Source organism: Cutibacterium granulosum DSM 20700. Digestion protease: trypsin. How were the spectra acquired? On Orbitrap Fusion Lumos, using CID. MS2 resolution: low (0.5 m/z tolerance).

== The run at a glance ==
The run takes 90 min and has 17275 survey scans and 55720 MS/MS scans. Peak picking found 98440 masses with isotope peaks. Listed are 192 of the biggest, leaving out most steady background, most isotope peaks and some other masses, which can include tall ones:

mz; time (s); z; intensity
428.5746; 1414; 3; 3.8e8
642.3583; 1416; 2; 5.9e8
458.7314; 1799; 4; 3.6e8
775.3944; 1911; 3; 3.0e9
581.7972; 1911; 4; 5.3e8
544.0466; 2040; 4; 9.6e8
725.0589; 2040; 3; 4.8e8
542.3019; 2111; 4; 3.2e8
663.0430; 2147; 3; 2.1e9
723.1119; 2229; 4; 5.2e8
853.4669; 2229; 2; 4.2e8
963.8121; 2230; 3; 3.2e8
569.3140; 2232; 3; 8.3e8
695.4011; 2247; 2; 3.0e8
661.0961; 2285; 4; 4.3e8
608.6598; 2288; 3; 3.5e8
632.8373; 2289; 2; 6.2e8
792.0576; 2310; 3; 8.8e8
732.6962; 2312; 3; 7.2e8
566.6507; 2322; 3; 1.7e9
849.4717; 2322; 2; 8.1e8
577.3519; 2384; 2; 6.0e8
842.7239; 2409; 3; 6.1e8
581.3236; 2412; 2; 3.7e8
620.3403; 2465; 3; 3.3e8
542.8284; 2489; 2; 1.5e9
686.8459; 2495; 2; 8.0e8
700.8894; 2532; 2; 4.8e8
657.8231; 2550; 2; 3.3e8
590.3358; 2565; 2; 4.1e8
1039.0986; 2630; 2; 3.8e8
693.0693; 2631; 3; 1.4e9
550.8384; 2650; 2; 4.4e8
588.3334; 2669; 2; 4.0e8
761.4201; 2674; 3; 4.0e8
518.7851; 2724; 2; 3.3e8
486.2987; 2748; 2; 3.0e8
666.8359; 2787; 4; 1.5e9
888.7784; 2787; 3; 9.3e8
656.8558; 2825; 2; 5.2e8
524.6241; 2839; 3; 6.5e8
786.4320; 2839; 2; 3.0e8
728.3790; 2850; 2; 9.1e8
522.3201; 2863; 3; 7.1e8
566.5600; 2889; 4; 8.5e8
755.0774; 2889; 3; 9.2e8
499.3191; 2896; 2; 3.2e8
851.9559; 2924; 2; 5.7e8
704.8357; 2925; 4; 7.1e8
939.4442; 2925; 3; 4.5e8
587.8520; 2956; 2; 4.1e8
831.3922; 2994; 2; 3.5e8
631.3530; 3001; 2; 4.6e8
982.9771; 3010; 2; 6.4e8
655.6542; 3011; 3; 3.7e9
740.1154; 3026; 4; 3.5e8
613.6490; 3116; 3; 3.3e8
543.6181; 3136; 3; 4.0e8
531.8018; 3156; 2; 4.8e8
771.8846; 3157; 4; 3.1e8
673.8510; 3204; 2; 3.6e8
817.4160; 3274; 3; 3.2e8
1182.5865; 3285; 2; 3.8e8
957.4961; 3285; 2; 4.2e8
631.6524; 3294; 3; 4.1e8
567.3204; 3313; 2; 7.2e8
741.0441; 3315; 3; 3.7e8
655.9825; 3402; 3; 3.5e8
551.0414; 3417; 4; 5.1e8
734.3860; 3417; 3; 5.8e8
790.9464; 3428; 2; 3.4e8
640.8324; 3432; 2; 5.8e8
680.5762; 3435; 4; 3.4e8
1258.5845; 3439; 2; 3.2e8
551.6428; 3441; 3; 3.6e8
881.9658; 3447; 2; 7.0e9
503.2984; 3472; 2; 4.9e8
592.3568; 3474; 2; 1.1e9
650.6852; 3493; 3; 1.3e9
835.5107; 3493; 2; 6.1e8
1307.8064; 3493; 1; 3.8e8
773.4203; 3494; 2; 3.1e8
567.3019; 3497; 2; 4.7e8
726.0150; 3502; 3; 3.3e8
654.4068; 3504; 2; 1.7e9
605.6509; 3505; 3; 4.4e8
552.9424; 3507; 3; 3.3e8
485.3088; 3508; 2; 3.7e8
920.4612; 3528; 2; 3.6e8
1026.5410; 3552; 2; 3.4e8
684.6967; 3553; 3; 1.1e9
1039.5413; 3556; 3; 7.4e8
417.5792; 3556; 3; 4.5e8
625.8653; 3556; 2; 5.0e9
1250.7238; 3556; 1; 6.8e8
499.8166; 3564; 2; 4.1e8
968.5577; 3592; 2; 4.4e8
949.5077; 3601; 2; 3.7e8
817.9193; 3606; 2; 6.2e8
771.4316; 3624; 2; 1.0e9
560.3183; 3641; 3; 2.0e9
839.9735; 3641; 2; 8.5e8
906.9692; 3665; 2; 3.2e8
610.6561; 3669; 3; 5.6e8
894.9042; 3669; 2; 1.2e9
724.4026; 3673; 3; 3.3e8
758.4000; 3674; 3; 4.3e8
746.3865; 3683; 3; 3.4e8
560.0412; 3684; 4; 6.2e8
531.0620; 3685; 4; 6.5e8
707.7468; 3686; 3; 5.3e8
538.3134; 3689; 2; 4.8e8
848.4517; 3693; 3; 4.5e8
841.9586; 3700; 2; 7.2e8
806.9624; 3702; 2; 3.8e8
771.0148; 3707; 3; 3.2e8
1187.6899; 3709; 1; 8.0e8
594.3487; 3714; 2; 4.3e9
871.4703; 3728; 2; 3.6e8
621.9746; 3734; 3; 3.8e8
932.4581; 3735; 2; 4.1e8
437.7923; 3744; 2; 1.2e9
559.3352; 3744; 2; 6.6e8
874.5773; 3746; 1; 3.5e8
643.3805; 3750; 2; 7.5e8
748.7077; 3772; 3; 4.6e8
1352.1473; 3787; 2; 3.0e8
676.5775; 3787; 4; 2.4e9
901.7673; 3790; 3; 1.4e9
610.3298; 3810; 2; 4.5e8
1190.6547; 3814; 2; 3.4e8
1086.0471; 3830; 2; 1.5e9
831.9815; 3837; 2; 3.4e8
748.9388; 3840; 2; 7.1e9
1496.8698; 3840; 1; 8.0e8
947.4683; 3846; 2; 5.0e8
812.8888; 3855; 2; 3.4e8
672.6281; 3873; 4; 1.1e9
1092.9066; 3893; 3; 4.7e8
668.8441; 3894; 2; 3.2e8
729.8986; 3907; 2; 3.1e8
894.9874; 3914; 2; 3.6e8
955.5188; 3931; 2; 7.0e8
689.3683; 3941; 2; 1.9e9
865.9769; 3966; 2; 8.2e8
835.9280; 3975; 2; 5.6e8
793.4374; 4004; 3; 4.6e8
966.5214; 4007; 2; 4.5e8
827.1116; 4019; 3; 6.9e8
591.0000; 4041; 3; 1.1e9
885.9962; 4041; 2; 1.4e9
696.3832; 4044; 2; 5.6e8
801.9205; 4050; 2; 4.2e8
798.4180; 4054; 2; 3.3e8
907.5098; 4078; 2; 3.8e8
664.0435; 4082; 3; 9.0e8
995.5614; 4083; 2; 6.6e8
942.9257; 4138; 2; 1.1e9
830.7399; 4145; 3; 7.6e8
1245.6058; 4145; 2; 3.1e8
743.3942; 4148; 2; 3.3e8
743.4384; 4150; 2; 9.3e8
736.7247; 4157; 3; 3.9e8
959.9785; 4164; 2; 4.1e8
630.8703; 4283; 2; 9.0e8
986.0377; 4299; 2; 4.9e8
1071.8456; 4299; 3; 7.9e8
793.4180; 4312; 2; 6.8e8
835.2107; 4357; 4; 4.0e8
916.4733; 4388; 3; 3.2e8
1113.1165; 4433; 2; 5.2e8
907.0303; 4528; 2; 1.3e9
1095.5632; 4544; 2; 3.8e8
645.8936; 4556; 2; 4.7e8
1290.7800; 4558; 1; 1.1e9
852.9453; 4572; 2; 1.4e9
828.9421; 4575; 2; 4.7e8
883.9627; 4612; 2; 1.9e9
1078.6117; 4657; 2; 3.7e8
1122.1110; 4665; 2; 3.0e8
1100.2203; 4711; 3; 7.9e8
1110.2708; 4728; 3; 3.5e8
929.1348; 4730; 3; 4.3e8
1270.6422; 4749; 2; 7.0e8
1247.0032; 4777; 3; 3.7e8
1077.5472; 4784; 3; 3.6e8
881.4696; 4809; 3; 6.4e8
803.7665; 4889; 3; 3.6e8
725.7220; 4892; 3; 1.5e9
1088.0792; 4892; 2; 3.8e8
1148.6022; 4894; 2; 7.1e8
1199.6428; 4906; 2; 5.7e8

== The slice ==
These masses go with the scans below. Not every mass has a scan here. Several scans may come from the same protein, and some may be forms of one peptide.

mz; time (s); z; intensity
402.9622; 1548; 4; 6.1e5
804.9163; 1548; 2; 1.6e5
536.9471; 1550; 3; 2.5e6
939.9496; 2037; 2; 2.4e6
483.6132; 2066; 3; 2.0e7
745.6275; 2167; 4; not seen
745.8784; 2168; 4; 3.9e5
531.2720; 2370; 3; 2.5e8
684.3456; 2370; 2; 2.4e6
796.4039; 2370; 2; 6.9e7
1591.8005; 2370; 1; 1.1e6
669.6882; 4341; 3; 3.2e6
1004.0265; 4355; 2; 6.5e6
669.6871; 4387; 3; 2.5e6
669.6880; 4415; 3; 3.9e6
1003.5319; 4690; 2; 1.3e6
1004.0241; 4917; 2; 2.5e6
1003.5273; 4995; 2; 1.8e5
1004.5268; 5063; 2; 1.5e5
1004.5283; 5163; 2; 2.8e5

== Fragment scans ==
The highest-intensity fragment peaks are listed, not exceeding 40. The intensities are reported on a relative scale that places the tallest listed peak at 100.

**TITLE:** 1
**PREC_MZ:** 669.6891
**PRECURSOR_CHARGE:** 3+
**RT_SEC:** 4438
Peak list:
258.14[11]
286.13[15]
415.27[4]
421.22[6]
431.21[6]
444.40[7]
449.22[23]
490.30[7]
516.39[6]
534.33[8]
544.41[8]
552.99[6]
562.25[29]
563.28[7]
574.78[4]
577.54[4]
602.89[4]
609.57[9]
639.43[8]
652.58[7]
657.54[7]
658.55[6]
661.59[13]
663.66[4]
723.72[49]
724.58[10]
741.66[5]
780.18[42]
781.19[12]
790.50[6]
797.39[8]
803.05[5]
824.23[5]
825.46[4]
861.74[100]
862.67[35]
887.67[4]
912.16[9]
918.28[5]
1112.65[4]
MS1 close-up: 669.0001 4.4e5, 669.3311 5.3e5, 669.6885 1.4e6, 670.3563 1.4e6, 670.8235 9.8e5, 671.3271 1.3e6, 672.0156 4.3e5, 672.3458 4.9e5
Candidate: N[Deamidated]GIYIIDLHQSLTYIDK (probable, 85%)
Source protein: Small ribosomal subunit protein uS2 (rpsB, U1FGR2)
Ion assignments:
* 258.14 = a3
* 286.13 = b3
* 421.22 = a4
* 431.21 = b4-H2O
* 449.22 = b4
* 534.33 = a5
* 552.99 = y9^2
* 562.25 = b5
* 563.28 = b5 iso1
* 574.78 = y14^3
* 609.57 = y10^2
* 639.43 = y5
* 723.72 = y12^2
* 780.18 = y13^2
* 790.50 = b7
* 861.74 = y14^2
* 918.28 = y15^2

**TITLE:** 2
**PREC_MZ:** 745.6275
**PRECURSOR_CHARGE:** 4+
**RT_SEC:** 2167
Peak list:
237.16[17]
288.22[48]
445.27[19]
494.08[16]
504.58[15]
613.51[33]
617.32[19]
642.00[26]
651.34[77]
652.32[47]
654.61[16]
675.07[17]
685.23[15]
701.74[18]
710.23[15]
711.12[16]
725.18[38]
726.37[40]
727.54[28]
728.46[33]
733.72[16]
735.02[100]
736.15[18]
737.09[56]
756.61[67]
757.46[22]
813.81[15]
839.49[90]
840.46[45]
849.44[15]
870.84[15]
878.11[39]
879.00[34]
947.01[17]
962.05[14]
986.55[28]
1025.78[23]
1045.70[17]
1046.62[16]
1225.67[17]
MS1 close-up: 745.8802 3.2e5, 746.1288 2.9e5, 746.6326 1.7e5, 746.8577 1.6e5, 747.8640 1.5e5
Candidate: VHSEKPEGTFLGADPDGGKAPQGSTIDLR (probable, 90%)
Source protein: Penicillin-binding protein (Transglycosylase/transpeptidase) (H641_04971, U1FBF6)
Ion assignments:
* 237.16 = b2
* 288.22 = y2
* 445.27 = y8^2
* 494.08 = y9^2
* 613.51 = b11^2
* 617.32 = y5
* 642.00 = b12^2 or b19^3
* 725.18 = y22^3
* 735.02 = b14^2
* 756.61 = y15^2
* 813.81 = y16^2
* 849.44 = y17^2
* 878.11 = y18^2
* 962.05 = b19^2
* 986.55 = y9
* 1225.67 = b11

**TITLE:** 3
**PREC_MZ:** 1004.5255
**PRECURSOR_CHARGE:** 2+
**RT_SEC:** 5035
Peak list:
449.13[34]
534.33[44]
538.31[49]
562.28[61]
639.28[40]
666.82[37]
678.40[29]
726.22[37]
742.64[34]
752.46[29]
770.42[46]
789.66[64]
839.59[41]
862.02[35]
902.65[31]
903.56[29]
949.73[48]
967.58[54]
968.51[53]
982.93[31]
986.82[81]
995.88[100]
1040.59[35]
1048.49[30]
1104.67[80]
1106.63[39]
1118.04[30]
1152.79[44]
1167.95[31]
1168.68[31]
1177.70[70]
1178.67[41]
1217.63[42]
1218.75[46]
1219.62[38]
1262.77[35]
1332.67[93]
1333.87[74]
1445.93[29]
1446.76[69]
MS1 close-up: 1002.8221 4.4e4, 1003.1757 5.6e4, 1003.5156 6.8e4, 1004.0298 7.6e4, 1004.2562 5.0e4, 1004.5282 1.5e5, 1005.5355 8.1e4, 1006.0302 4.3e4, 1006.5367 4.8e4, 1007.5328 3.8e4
Candidate: N[Deamidated]GIYIIDLHQSLTYIDK picked at isotope +1 (probable, 90%)
Source protein: Small ribosomal subunit protein uS2 (rpsB, U1FGR2)
Ion assignments:
* 449.13 = b4
* 534.33 = a5
* 538.31 = y4
* 562.28 = b5
* 639.28 = y5
* 666.82 = y11^2
* 752.46 = y6
* 839.59 = y7
* 967.58 = y8
* 1040.59 = b9
* 1104.67 = y9
* 1168.68 = b10
* 1217.63 = y10
* 1332.67 = y11
* 1333.87 = y11 iso1
* 1445.93 = y12

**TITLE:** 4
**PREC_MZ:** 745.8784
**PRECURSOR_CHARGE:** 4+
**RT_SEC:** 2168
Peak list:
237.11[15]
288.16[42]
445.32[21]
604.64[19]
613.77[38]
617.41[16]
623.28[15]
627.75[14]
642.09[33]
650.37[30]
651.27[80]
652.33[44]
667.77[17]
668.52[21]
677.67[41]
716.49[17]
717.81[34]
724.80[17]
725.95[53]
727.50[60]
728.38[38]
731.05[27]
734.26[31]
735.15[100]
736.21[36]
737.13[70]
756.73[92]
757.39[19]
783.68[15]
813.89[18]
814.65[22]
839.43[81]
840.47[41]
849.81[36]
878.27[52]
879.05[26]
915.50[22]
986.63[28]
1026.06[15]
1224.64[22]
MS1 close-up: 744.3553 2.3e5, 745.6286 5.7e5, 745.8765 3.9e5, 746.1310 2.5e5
Candidate: VHSEKPEGTFLGADPDGGKAPQGSTIDLR picked at isotope +1 (probable, 90%)
Source protein: Penicillin-binding protein (Transglycosylase/transpeptidase) (H641_04971, U1FBF6)
Ion assignments:
* 237.11 = b2
* 288.16 = y2
* 445.32 = y8^2
* 613.77 = b11^2
* 617.41 = y5
* 623.28 = y19^3
* 642.09 = b12^2 or b19^3
* 650.37 = y13^2 or a6
* 677.67 = b13^2
* 725.95 = b14-H2O^2
* 735.15 = b14^2
* 756.73 = y15^2
* 783.68 = b15^2
* 813.89 = y16^2
* 849.81 = y17^2
* 878.27 = y18^2
* 915.50 = y27^3
* 986.63 = y9
* 1224.64 = y12-H2O

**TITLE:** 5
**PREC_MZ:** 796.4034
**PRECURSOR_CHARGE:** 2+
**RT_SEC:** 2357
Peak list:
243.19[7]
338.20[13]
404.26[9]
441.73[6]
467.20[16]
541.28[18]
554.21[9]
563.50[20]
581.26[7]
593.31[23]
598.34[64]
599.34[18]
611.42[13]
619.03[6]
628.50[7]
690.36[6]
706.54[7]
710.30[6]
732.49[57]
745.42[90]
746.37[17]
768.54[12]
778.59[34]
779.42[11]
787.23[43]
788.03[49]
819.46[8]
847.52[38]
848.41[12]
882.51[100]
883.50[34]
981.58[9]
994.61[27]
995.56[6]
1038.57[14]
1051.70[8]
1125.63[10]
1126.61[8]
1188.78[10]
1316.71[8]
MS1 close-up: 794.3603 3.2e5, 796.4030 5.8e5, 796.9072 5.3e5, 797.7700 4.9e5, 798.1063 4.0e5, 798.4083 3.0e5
Candidate: [Gln->pyro-Glu]-QLLESGVHFGHQTR (confident, 99%)
Source protein: Small ribosomal subunit protein uS2 (rpsB, U1FGR2)
Ion assignments:
* 338.20 = b3
* 404.26 = y3
* 441.73 = y7^2
* 467.20 = b4
* 541.28 = y4
* 554.21 = b5
* 563.50 = y10^2
* 581.26 = y5-NH3
* 593.31 = b6-H2O
* 598.34 = y5
* 599.34 = y5 iso1
* 611.42 = b6
* 619.03 = y11-H2O^2
* 710.30 = b7
* 745.42 = y6
* 746.37 = y6 iso1
* 787.23 = prec-H2O^2
* 819.46 = a8
* 847.52 = b8
* 848.41 = b8 iso1
* 882.51 = y7
* 883.50 = y7 iso1
* 981.58 = y8
* 994.61 = b9
* 995.56 = b9 iso1
* 1038.57 = y9
* 1051.70 = b10
* 1125.63 = y10
* 1126.61 = y10 iso1
* 1188.78 = b11
* 1316.71 = b12

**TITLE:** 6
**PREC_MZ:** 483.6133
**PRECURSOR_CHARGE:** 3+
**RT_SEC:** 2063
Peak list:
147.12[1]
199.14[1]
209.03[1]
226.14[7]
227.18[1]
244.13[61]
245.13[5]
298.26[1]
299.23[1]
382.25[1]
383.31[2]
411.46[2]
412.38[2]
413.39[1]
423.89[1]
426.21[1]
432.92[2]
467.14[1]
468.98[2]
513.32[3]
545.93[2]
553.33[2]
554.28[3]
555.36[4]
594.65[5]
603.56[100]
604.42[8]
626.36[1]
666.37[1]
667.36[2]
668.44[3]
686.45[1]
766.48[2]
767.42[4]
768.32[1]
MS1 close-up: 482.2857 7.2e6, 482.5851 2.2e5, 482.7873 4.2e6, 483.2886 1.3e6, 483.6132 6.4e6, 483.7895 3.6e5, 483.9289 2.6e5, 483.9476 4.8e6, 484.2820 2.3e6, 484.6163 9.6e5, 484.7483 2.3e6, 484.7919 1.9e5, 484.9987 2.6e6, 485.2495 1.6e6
Candidate: RGGLEIHTLIDPK (confident, 99%)
Source protein: Penicillin-binding protein (Transglycosylase/transpeptidase) (H641_04971, U1FBF6)
Ion assignments:
* 226.14 = y2-H2O
* 244.13 = y2
* 412.38 = y7^2
* 432.92 = b8^2
* 468.98 = y8^2
* 513.32 = b5
* 603.56 = b11^2
* 668.44 = y6-H2O

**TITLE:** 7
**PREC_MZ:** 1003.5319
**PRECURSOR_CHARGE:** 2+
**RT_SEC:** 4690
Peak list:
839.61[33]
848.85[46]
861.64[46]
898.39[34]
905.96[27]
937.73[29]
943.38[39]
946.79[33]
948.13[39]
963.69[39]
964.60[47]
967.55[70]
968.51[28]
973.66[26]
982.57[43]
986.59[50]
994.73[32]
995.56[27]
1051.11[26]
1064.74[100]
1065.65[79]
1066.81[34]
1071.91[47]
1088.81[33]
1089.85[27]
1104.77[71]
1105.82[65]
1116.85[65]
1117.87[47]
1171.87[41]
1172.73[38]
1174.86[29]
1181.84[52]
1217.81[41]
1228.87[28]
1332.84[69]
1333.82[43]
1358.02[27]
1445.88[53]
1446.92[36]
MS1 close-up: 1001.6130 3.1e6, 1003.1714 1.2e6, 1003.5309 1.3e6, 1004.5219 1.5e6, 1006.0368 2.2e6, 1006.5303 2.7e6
Candidate: NGIYIIDLHQSLTYIDK (confident, 99%)
Source protein: Small ribosomal subunit protein uS2 (rpsB, U1FGR2)
Ion assignments:
* 839.61 = y7
* 861.64 = y14^2
* 937.73 = y16-H2O^2
* 946.79 = y16^2
* 967.55 = y8
* 968.51 = y8 iso1
* 994.73 = prec-H2O^2
* 1104.77 = y9
* 1217.81 = y10
* 1332.84 = y11
* 1333.82 = y11 iso1
* 1445.88 = y12
* 1446.92 = y12 iso1

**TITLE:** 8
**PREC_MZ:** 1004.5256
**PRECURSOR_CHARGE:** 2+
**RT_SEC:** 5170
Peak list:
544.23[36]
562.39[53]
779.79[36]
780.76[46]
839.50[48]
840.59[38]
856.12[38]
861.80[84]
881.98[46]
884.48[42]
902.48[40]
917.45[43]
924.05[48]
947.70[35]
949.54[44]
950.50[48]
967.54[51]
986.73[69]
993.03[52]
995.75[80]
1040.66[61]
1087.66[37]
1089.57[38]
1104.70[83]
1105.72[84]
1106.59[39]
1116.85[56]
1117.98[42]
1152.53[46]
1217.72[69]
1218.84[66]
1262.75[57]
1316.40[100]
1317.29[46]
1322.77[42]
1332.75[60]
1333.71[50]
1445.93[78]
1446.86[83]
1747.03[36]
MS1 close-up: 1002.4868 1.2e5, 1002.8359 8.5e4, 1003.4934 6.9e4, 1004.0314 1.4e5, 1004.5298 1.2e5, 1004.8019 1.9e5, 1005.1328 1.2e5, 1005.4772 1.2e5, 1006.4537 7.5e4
Candidate: N[Deamidated]GIYIIDLHQSLTYIDK picked at isotope +1 (probable, 90%)
Source protein: Small ribosomal subunit protein uS2 (rpsB, U1FGR2)
Ion assignments:
* 562.39 = b5
* 839.50 = y7
* 861.80 = y14^2
* 967.54 = y8
* 1040.66 = b9
* 1104.70 = y9
* 1217.72 = y10
* 1218.84 = y10 iso1
* 1332.75 = y11
* 1333.71 = y11 iso1
* 1445.93 = y12
* 1446.86 = y12 iso1

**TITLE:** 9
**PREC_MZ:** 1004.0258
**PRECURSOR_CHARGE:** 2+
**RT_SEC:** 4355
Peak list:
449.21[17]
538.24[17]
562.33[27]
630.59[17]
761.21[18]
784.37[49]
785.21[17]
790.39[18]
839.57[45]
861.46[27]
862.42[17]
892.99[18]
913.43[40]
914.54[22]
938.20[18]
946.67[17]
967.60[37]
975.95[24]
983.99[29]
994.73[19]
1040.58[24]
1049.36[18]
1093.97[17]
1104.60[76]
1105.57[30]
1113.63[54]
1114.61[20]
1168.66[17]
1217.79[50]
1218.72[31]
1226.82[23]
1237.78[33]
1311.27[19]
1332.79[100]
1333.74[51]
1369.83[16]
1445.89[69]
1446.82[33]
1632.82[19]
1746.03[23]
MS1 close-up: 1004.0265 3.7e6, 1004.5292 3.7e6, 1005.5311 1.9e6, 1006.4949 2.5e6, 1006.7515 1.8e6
Same neutral mass as scan 1, at another charge. Recurring here: that scan's b4, b5, b7 and y14^2.
Candidate: N[Deamidated]GIYIIDLHQSLTYIDK (confident, 98%)
Source protein: Small ribosomal subunit protein uS2 (rpsB, U1FGR2)
Ion assignments:
* 449.21 = b4
* 538.24 = y4
* 562.33 = b5
* 790.39 = b7
* 839.57 = y7
* 861.46 = y14^2
* 946.67 = y16^2
* 967.60 = y8
* 1040.58 = b9
* 1104.60 = y9
* 1105.57 = y9 iso1
* 1168.66 = b10
* 1217.79 = y10
* 1218.72 = y10 iso1
* 1237.78 = b11-H2O
* 1332.79 = y11
* 1333.74 = y11 iso1
* 1445.89 = y12
* 1446.82 = y12 iso1
* 1632.82 = b14
* 1746.03 = b15

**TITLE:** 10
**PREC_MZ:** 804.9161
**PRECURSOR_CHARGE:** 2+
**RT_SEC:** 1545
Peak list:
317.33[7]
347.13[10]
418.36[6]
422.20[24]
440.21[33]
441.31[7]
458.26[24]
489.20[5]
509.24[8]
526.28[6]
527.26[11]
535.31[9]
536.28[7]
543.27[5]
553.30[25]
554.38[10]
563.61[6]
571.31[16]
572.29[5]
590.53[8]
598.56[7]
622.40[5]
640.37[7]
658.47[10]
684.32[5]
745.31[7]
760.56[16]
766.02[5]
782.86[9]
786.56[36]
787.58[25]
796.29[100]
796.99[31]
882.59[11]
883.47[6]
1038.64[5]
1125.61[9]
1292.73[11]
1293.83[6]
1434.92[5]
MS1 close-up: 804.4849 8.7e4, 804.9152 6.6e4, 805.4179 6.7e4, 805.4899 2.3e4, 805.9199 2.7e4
Relative to scan 5, the neutral mass is about 17.03 Da heavier. Shared peaks include scan 5's y5, y6, y7, y9, y10 and y10^2. Moved by the same mass: scan 5's b5 to 571.31.
Candidate: QLLESGVHFGHQTR (confident, 99%)
Source protein: Small ribosomal subunit protein uS2 (rpsB, U1FGR2)
Ion assignments:
* 543.27 = a5
* 553.30 = b5-H2O
* 563.61 = y10^2
* 571.31 = b5
* 572.29 = b5 iso1
* 598.56 = y5
* 684.32 = y12^2
* 745.31 = y6
* 796.29 = prec-H2O^2
* 882.59 = y7
* 883.47 = y7 iso1
* 1038.64 = y9
* 1125.61 = y10
* 1434.92 = b13

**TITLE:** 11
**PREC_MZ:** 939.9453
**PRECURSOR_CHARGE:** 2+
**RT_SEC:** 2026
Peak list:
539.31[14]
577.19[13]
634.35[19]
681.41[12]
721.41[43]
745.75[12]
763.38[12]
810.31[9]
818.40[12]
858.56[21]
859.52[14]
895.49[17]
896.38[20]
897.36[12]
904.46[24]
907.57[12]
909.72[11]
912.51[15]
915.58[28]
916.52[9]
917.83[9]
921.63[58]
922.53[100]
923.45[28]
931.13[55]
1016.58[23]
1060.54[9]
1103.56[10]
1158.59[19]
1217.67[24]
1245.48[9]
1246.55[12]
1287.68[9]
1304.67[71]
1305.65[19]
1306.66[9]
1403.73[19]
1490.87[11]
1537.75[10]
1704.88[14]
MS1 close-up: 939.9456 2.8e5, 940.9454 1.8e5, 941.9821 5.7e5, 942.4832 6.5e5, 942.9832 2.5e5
Candidate: SGPFSVSNSTGHSGTMGLR (confident, 99%)
Source protein: Penicillin-binding protein (Transglycosylase/transpeptidase) (H641_04971, U1FBF6)
Ion assignments:
* 634.35 = y6 or a7
* 721.41 = y7
* 858.56 = y8
* 859.52 = y8 iso1
* 915.58 = y9
* 916.52 = y9 iso1
* 931.13 = prec-H2O^2
* 1016.58 = y10
* 1103.56 = y11
* 1158.59 = b12
* 1217.67 = y12
* 1245.48 = b13
* 1287.68 = y13-NH3
* 1304.67 = y13
* 1305.65 = y13 iso1
* 1403.73 = y14 or b15
* 1490.87 = y15
* 1704.88 = b18

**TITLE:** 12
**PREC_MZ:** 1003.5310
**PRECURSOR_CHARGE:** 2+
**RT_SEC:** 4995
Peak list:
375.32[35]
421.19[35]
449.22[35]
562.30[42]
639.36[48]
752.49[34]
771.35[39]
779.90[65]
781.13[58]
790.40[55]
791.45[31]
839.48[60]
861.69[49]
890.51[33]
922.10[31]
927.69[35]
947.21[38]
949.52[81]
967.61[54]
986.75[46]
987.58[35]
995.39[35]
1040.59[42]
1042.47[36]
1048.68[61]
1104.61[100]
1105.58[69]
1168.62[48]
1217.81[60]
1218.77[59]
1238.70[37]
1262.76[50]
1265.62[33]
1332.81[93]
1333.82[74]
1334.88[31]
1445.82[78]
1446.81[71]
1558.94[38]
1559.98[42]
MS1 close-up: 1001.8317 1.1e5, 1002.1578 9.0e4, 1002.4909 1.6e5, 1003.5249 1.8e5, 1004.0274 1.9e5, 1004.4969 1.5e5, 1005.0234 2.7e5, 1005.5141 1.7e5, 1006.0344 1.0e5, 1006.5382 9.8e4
Same precursor as scan 7, but 5 min later. Recurring here: scan 7's y7, y8, y9, y10, y11, y12 and y14^2.
Candidate: NGIYIIDLHQSLTYIDK (confident, 99%)
Source protein: Small ribosomal subunit protein uS2 (rpsB, U1FGR2)
Ion assignments:
* 375.32 = y3
* 639.36 = y5
* 752.49 = y6
* 779.90 = y13^2
* 839.48 = y7
* 861.69 = y14^2
* 967.61 = y8
* 1104.61 = y9
* 1105.58 = y9 iso1
* 1217.81 = y10
* 1332.81 = y11
* 1333.82 = y11 iso1
* 1445.82 = y12
* 1446.81 = y12 iso1
* 1558.94 = y13
* 1559.98 = y13 iso1

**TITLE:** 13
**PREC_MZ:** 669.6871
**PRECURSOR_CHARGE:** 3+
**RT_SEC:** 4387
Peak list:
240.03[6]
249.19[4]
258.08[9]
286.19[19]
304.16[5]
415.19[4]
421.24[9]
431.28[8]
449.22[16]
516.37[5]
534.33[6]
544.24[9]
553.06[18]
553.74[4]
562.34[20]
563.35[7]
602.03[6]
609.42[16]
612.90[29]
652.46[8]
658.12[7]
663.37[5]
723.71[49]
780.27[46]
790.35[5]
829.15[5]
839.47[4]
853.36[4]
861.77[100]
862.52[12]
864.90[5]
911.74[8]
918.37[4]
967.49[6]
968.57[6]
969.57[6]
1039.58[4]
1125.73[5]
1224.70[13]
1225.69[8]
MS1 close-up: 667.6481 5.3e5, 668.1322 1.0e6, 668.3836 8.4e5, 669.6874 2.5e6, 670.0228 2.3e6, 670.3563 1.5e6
The same neutral mass as scan 9, in a different charge state. Recurring here: that scan's b4, b5, b7, y7, y8 and y14^2.
Candidate: N[Deamidated]GIYIIDLHQSLTYIDK (probable, 90%)
Source protein: Small ribosomal subunit protein uS2 (rpsB, U1FGR2)
Ion assignments:
* 258.08 = a3
* 286.19 = b3
* 421.24 = a4
* 431.28 = b4-H2O
* 449.22 = b4
* 534.33 = a5
* 553.06 = y9^2
* 562.34 = b5
* 563.35 = b5 iso1
* 609.42 = y10^2
* 723.71 = y12^2
* 780.27 = y13^2
* 790.35 = b7
* 839.47 = y7
* 861.77 = y14^2
* 918.37 = y15^2
* 967.49 = y8

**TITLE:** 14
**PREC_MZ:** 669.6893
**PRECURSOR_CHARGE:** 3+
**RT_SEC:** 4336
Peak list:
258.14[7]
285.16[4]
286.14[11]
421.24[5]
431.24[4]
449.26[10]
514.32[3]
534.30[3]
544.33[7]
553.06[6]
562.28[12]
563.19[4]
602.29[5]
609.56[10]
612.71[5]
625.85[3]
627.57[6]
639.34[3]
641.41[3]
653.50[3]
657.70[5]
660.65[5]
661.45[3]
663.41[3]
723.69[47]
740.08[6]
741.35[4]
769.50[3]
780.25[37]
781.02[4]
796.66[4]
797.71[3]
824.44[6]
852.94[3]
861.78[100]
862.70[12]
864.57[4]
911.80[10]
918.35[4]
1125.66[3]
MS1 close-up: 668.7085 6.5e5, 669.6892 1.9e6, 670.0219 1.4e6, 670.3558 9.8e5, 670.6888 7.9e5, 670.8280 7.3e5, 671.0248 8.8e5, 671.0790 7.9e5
The same precursor as scan 1, but 2 min earlier. Shared peaks include that scan's b5, y5, y9^2, y10^2, y12^2, y13^2, y14^2 and y15^2.
Candidate: N[Deamidated]GIYIIDLHQSLTYIDK (probable, 90%)
Source protein: Small ribosomal subunit protein uS2 (rpsB, U1FGR2)
Ion assignments:
* 258.14 = a3
* 286.14 = b3
* 421.24 = a4
* 431.24 = b4-H2O
* 449.26 = b4
* 534.30 = a5
* 553.06 = y9^2
* 562.28 = b5
* 563.19 = b5 iso1
* 609.56 = y10^2
* 639.34 = y5
* 723.69 = y12^2
* 780.25 = y13^2
* 861.78 = y14^2
* 918.35 = y15^2

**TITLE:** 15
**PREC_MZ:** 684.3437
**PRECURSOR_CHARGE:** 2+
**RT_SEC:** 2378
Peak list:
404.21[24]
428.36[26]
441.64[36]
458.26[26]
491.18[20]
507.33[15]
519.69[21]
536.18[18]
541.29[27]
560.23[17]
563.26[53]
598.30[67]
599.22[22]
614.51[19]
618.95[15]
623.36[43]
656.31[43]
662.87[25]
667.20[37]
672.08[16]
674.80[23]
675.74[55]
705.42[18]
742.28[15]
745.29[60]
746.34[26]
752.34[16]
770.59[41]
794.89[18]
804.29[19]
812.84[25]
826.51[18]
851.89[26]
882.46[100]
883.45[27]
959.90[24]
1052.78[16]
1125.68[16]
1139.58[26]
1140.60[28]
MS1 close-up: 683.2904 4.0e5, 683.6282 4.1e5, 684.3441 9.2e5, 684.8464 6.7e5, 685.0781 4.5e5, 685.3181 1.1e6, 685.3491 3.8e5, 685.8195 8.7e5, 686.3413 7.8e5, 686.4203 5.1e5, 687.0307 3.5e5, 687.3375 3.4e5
Relative to scan 10, the neutral mass is about 241.14 Da lighter. Shared peaks include scan 10's y5, y6, y7, y10 and y10^2.
Candidate: LESGVHFGHQTR (confident, 99%)
Source protein: Small ribosomal subunit protein uS2 (rpsB, U1FGR2)
Ion assignments:
* 404.21 = y3
* 441.64 = y7^2
* 458.26 = a5
* 491.18 = y8^2
* 519.69 = y9^2
* 541.29 = y4
* 563.26 = y10^2
* 598.30 = y5
* 599.22 = y5 iso1
* 623.36 = b6
* 675.74 = prec-H2O^2
* 745.29 = y6
* 746.34 = y6 iso1
* 752.34 = b7-H2O
* 882.46 = y7
* 883.45 = y7 iso1
* 1125.68 = y10

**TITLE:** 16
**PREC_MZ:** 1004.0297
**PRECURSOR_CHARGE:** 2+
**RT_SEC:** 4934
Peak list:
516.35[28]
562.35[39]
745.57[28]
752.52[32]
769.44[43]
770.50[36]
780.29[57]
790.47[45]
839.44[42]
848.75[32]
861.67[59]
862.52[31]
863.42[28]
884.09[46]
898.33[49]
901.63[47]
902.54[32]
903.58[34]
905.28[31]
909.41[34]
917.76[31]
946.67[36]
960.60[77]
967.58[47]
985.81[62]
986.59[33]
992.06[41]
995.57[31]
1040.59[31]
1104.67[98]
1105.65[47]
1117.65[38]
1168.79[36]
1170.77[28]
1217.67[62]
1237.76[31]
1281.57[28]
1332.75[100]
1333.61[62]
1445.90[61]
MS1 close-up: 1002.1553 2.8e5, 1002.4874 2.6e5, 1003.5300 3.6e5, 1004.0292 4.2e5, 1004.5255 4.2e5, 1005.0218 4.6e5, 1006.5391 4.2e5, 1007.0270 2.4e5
Same neutral mass as scan 1, at another charge, but 8 min later. Recurring here: scan 1's b5, b7, y13^2 and y14^2.
Candidate: N[Deamidated]GIYIIDLHQSLTYIDK (confident, 98%)
Source protein: Small ribosomal subunit protein uS2 (rpsB, U1FGR2)
Ion assignments:
* 562.35 = b5
* 752.52 = y6
* 780.29 = y13^2
* 790.47 = b7
* 839.44 = y7
* 861.67 = y14^2
* 903.58 = b8
* 946.67 = y16^2
* 967.58 = y8
* 1040.59 = b9
* 1104.67 = y9
* 1105.65 = y9 iso1
* 1168.79 = b10
* 1217.67 = y10
* 1332.75 = y11
* 1333.61 = y11 iso1
* 1445.90 = y12

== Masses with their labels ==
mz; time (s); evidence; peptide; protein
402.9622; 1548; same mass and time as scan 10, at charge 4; QLLESGVHFGHQTR; rpsB
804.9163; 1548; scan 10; QLLESGVHFGHQTR; rpsB
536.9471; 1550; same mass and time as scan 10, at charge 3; QLLESGVHFGHQTR; rpsB
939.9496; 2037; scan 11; SGPFSVSNSTGHSGTMGLR; Penicillin-binding protein (Transglycosylase/transpeptidase) (U1FBF6)
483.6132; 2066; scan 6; RGGLEIHTLIDPK; Penicillin-binding protein (Transglycosylase/transpeptidase) (U1FBF6)
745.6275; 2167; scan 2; VHSEKPEGTFLGADPDGGKAPQGSTIDLR; Penicillin-binding protein (Transglycosylase/transpeptidase) (U1FBF6)
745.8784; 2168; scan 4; VHSEKPEGTFLGADPDGGKAPQGSTIDLR picked at isotope +1; Penicillin-binding protein (Transglycosylase/transpeptidase) (U1FBF6)
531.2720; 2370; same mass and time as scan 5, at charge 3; [Gln->pyro-Glu]-QLLESGVHFGHQTR; rpsB
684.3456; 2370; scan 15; LESGVHFGHQTR; rpsB
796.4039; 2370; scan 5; [Gln->pyro-Glu]-QLLESGVHFGHQTR; rpsB
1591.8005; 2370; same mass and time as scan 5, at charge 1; [Gln->pyro-Glu]-QLLESGVHFGHQTR; rpsB
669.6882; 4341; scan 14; N[Deamidated]GIYIIDLHQSLTYIDK; rpsB
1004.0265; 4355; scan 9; N[Deamidated]GIYIIDLHQSLTYIDK; rpsB
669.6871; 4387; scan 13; N[Deamidated]GIYIIDLHQSLTYIDK; rpsB
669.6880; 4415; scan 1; N[Deamidated]GIYIIDLHQSLTYIDK; rpsB
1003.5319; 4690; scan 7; NGIYIIDLHQSLTYIDK; rpsB
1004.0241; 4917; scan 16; N[Deamidated]GIYIIDLHQSLTYIDK; rpsB
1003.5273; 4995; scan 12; NGIYIIDLHQSLTYIDK; rpsB
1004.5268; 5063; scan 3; N[Deamidated]GIYIIDLHQSLTYIDK picked at isotope +1; rpsB
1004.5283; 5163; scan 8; N[Deamidated]GIYIIDLHQSLTYIDK picked at isotope +1; rpsB

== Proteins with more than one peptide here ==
- Scans 1, 3, 5, 7, 8, 9, 10, 12, 13, 14, 15 and 16: 3 peptides of Small ribosomal subunit protein uS2 (rpsB, U1FGR2). These scans cover residues 8-21 and 36-52 of its 308 residues.
- Scans 2, 4, 6 and 11: 3 peptides of Penicillin-binding protein (Transglycosylase/transpeptidase) (H641_04971, U1FBF6). These scans cover residues 346-358, 471-489 and 749-777 of its 831 residues.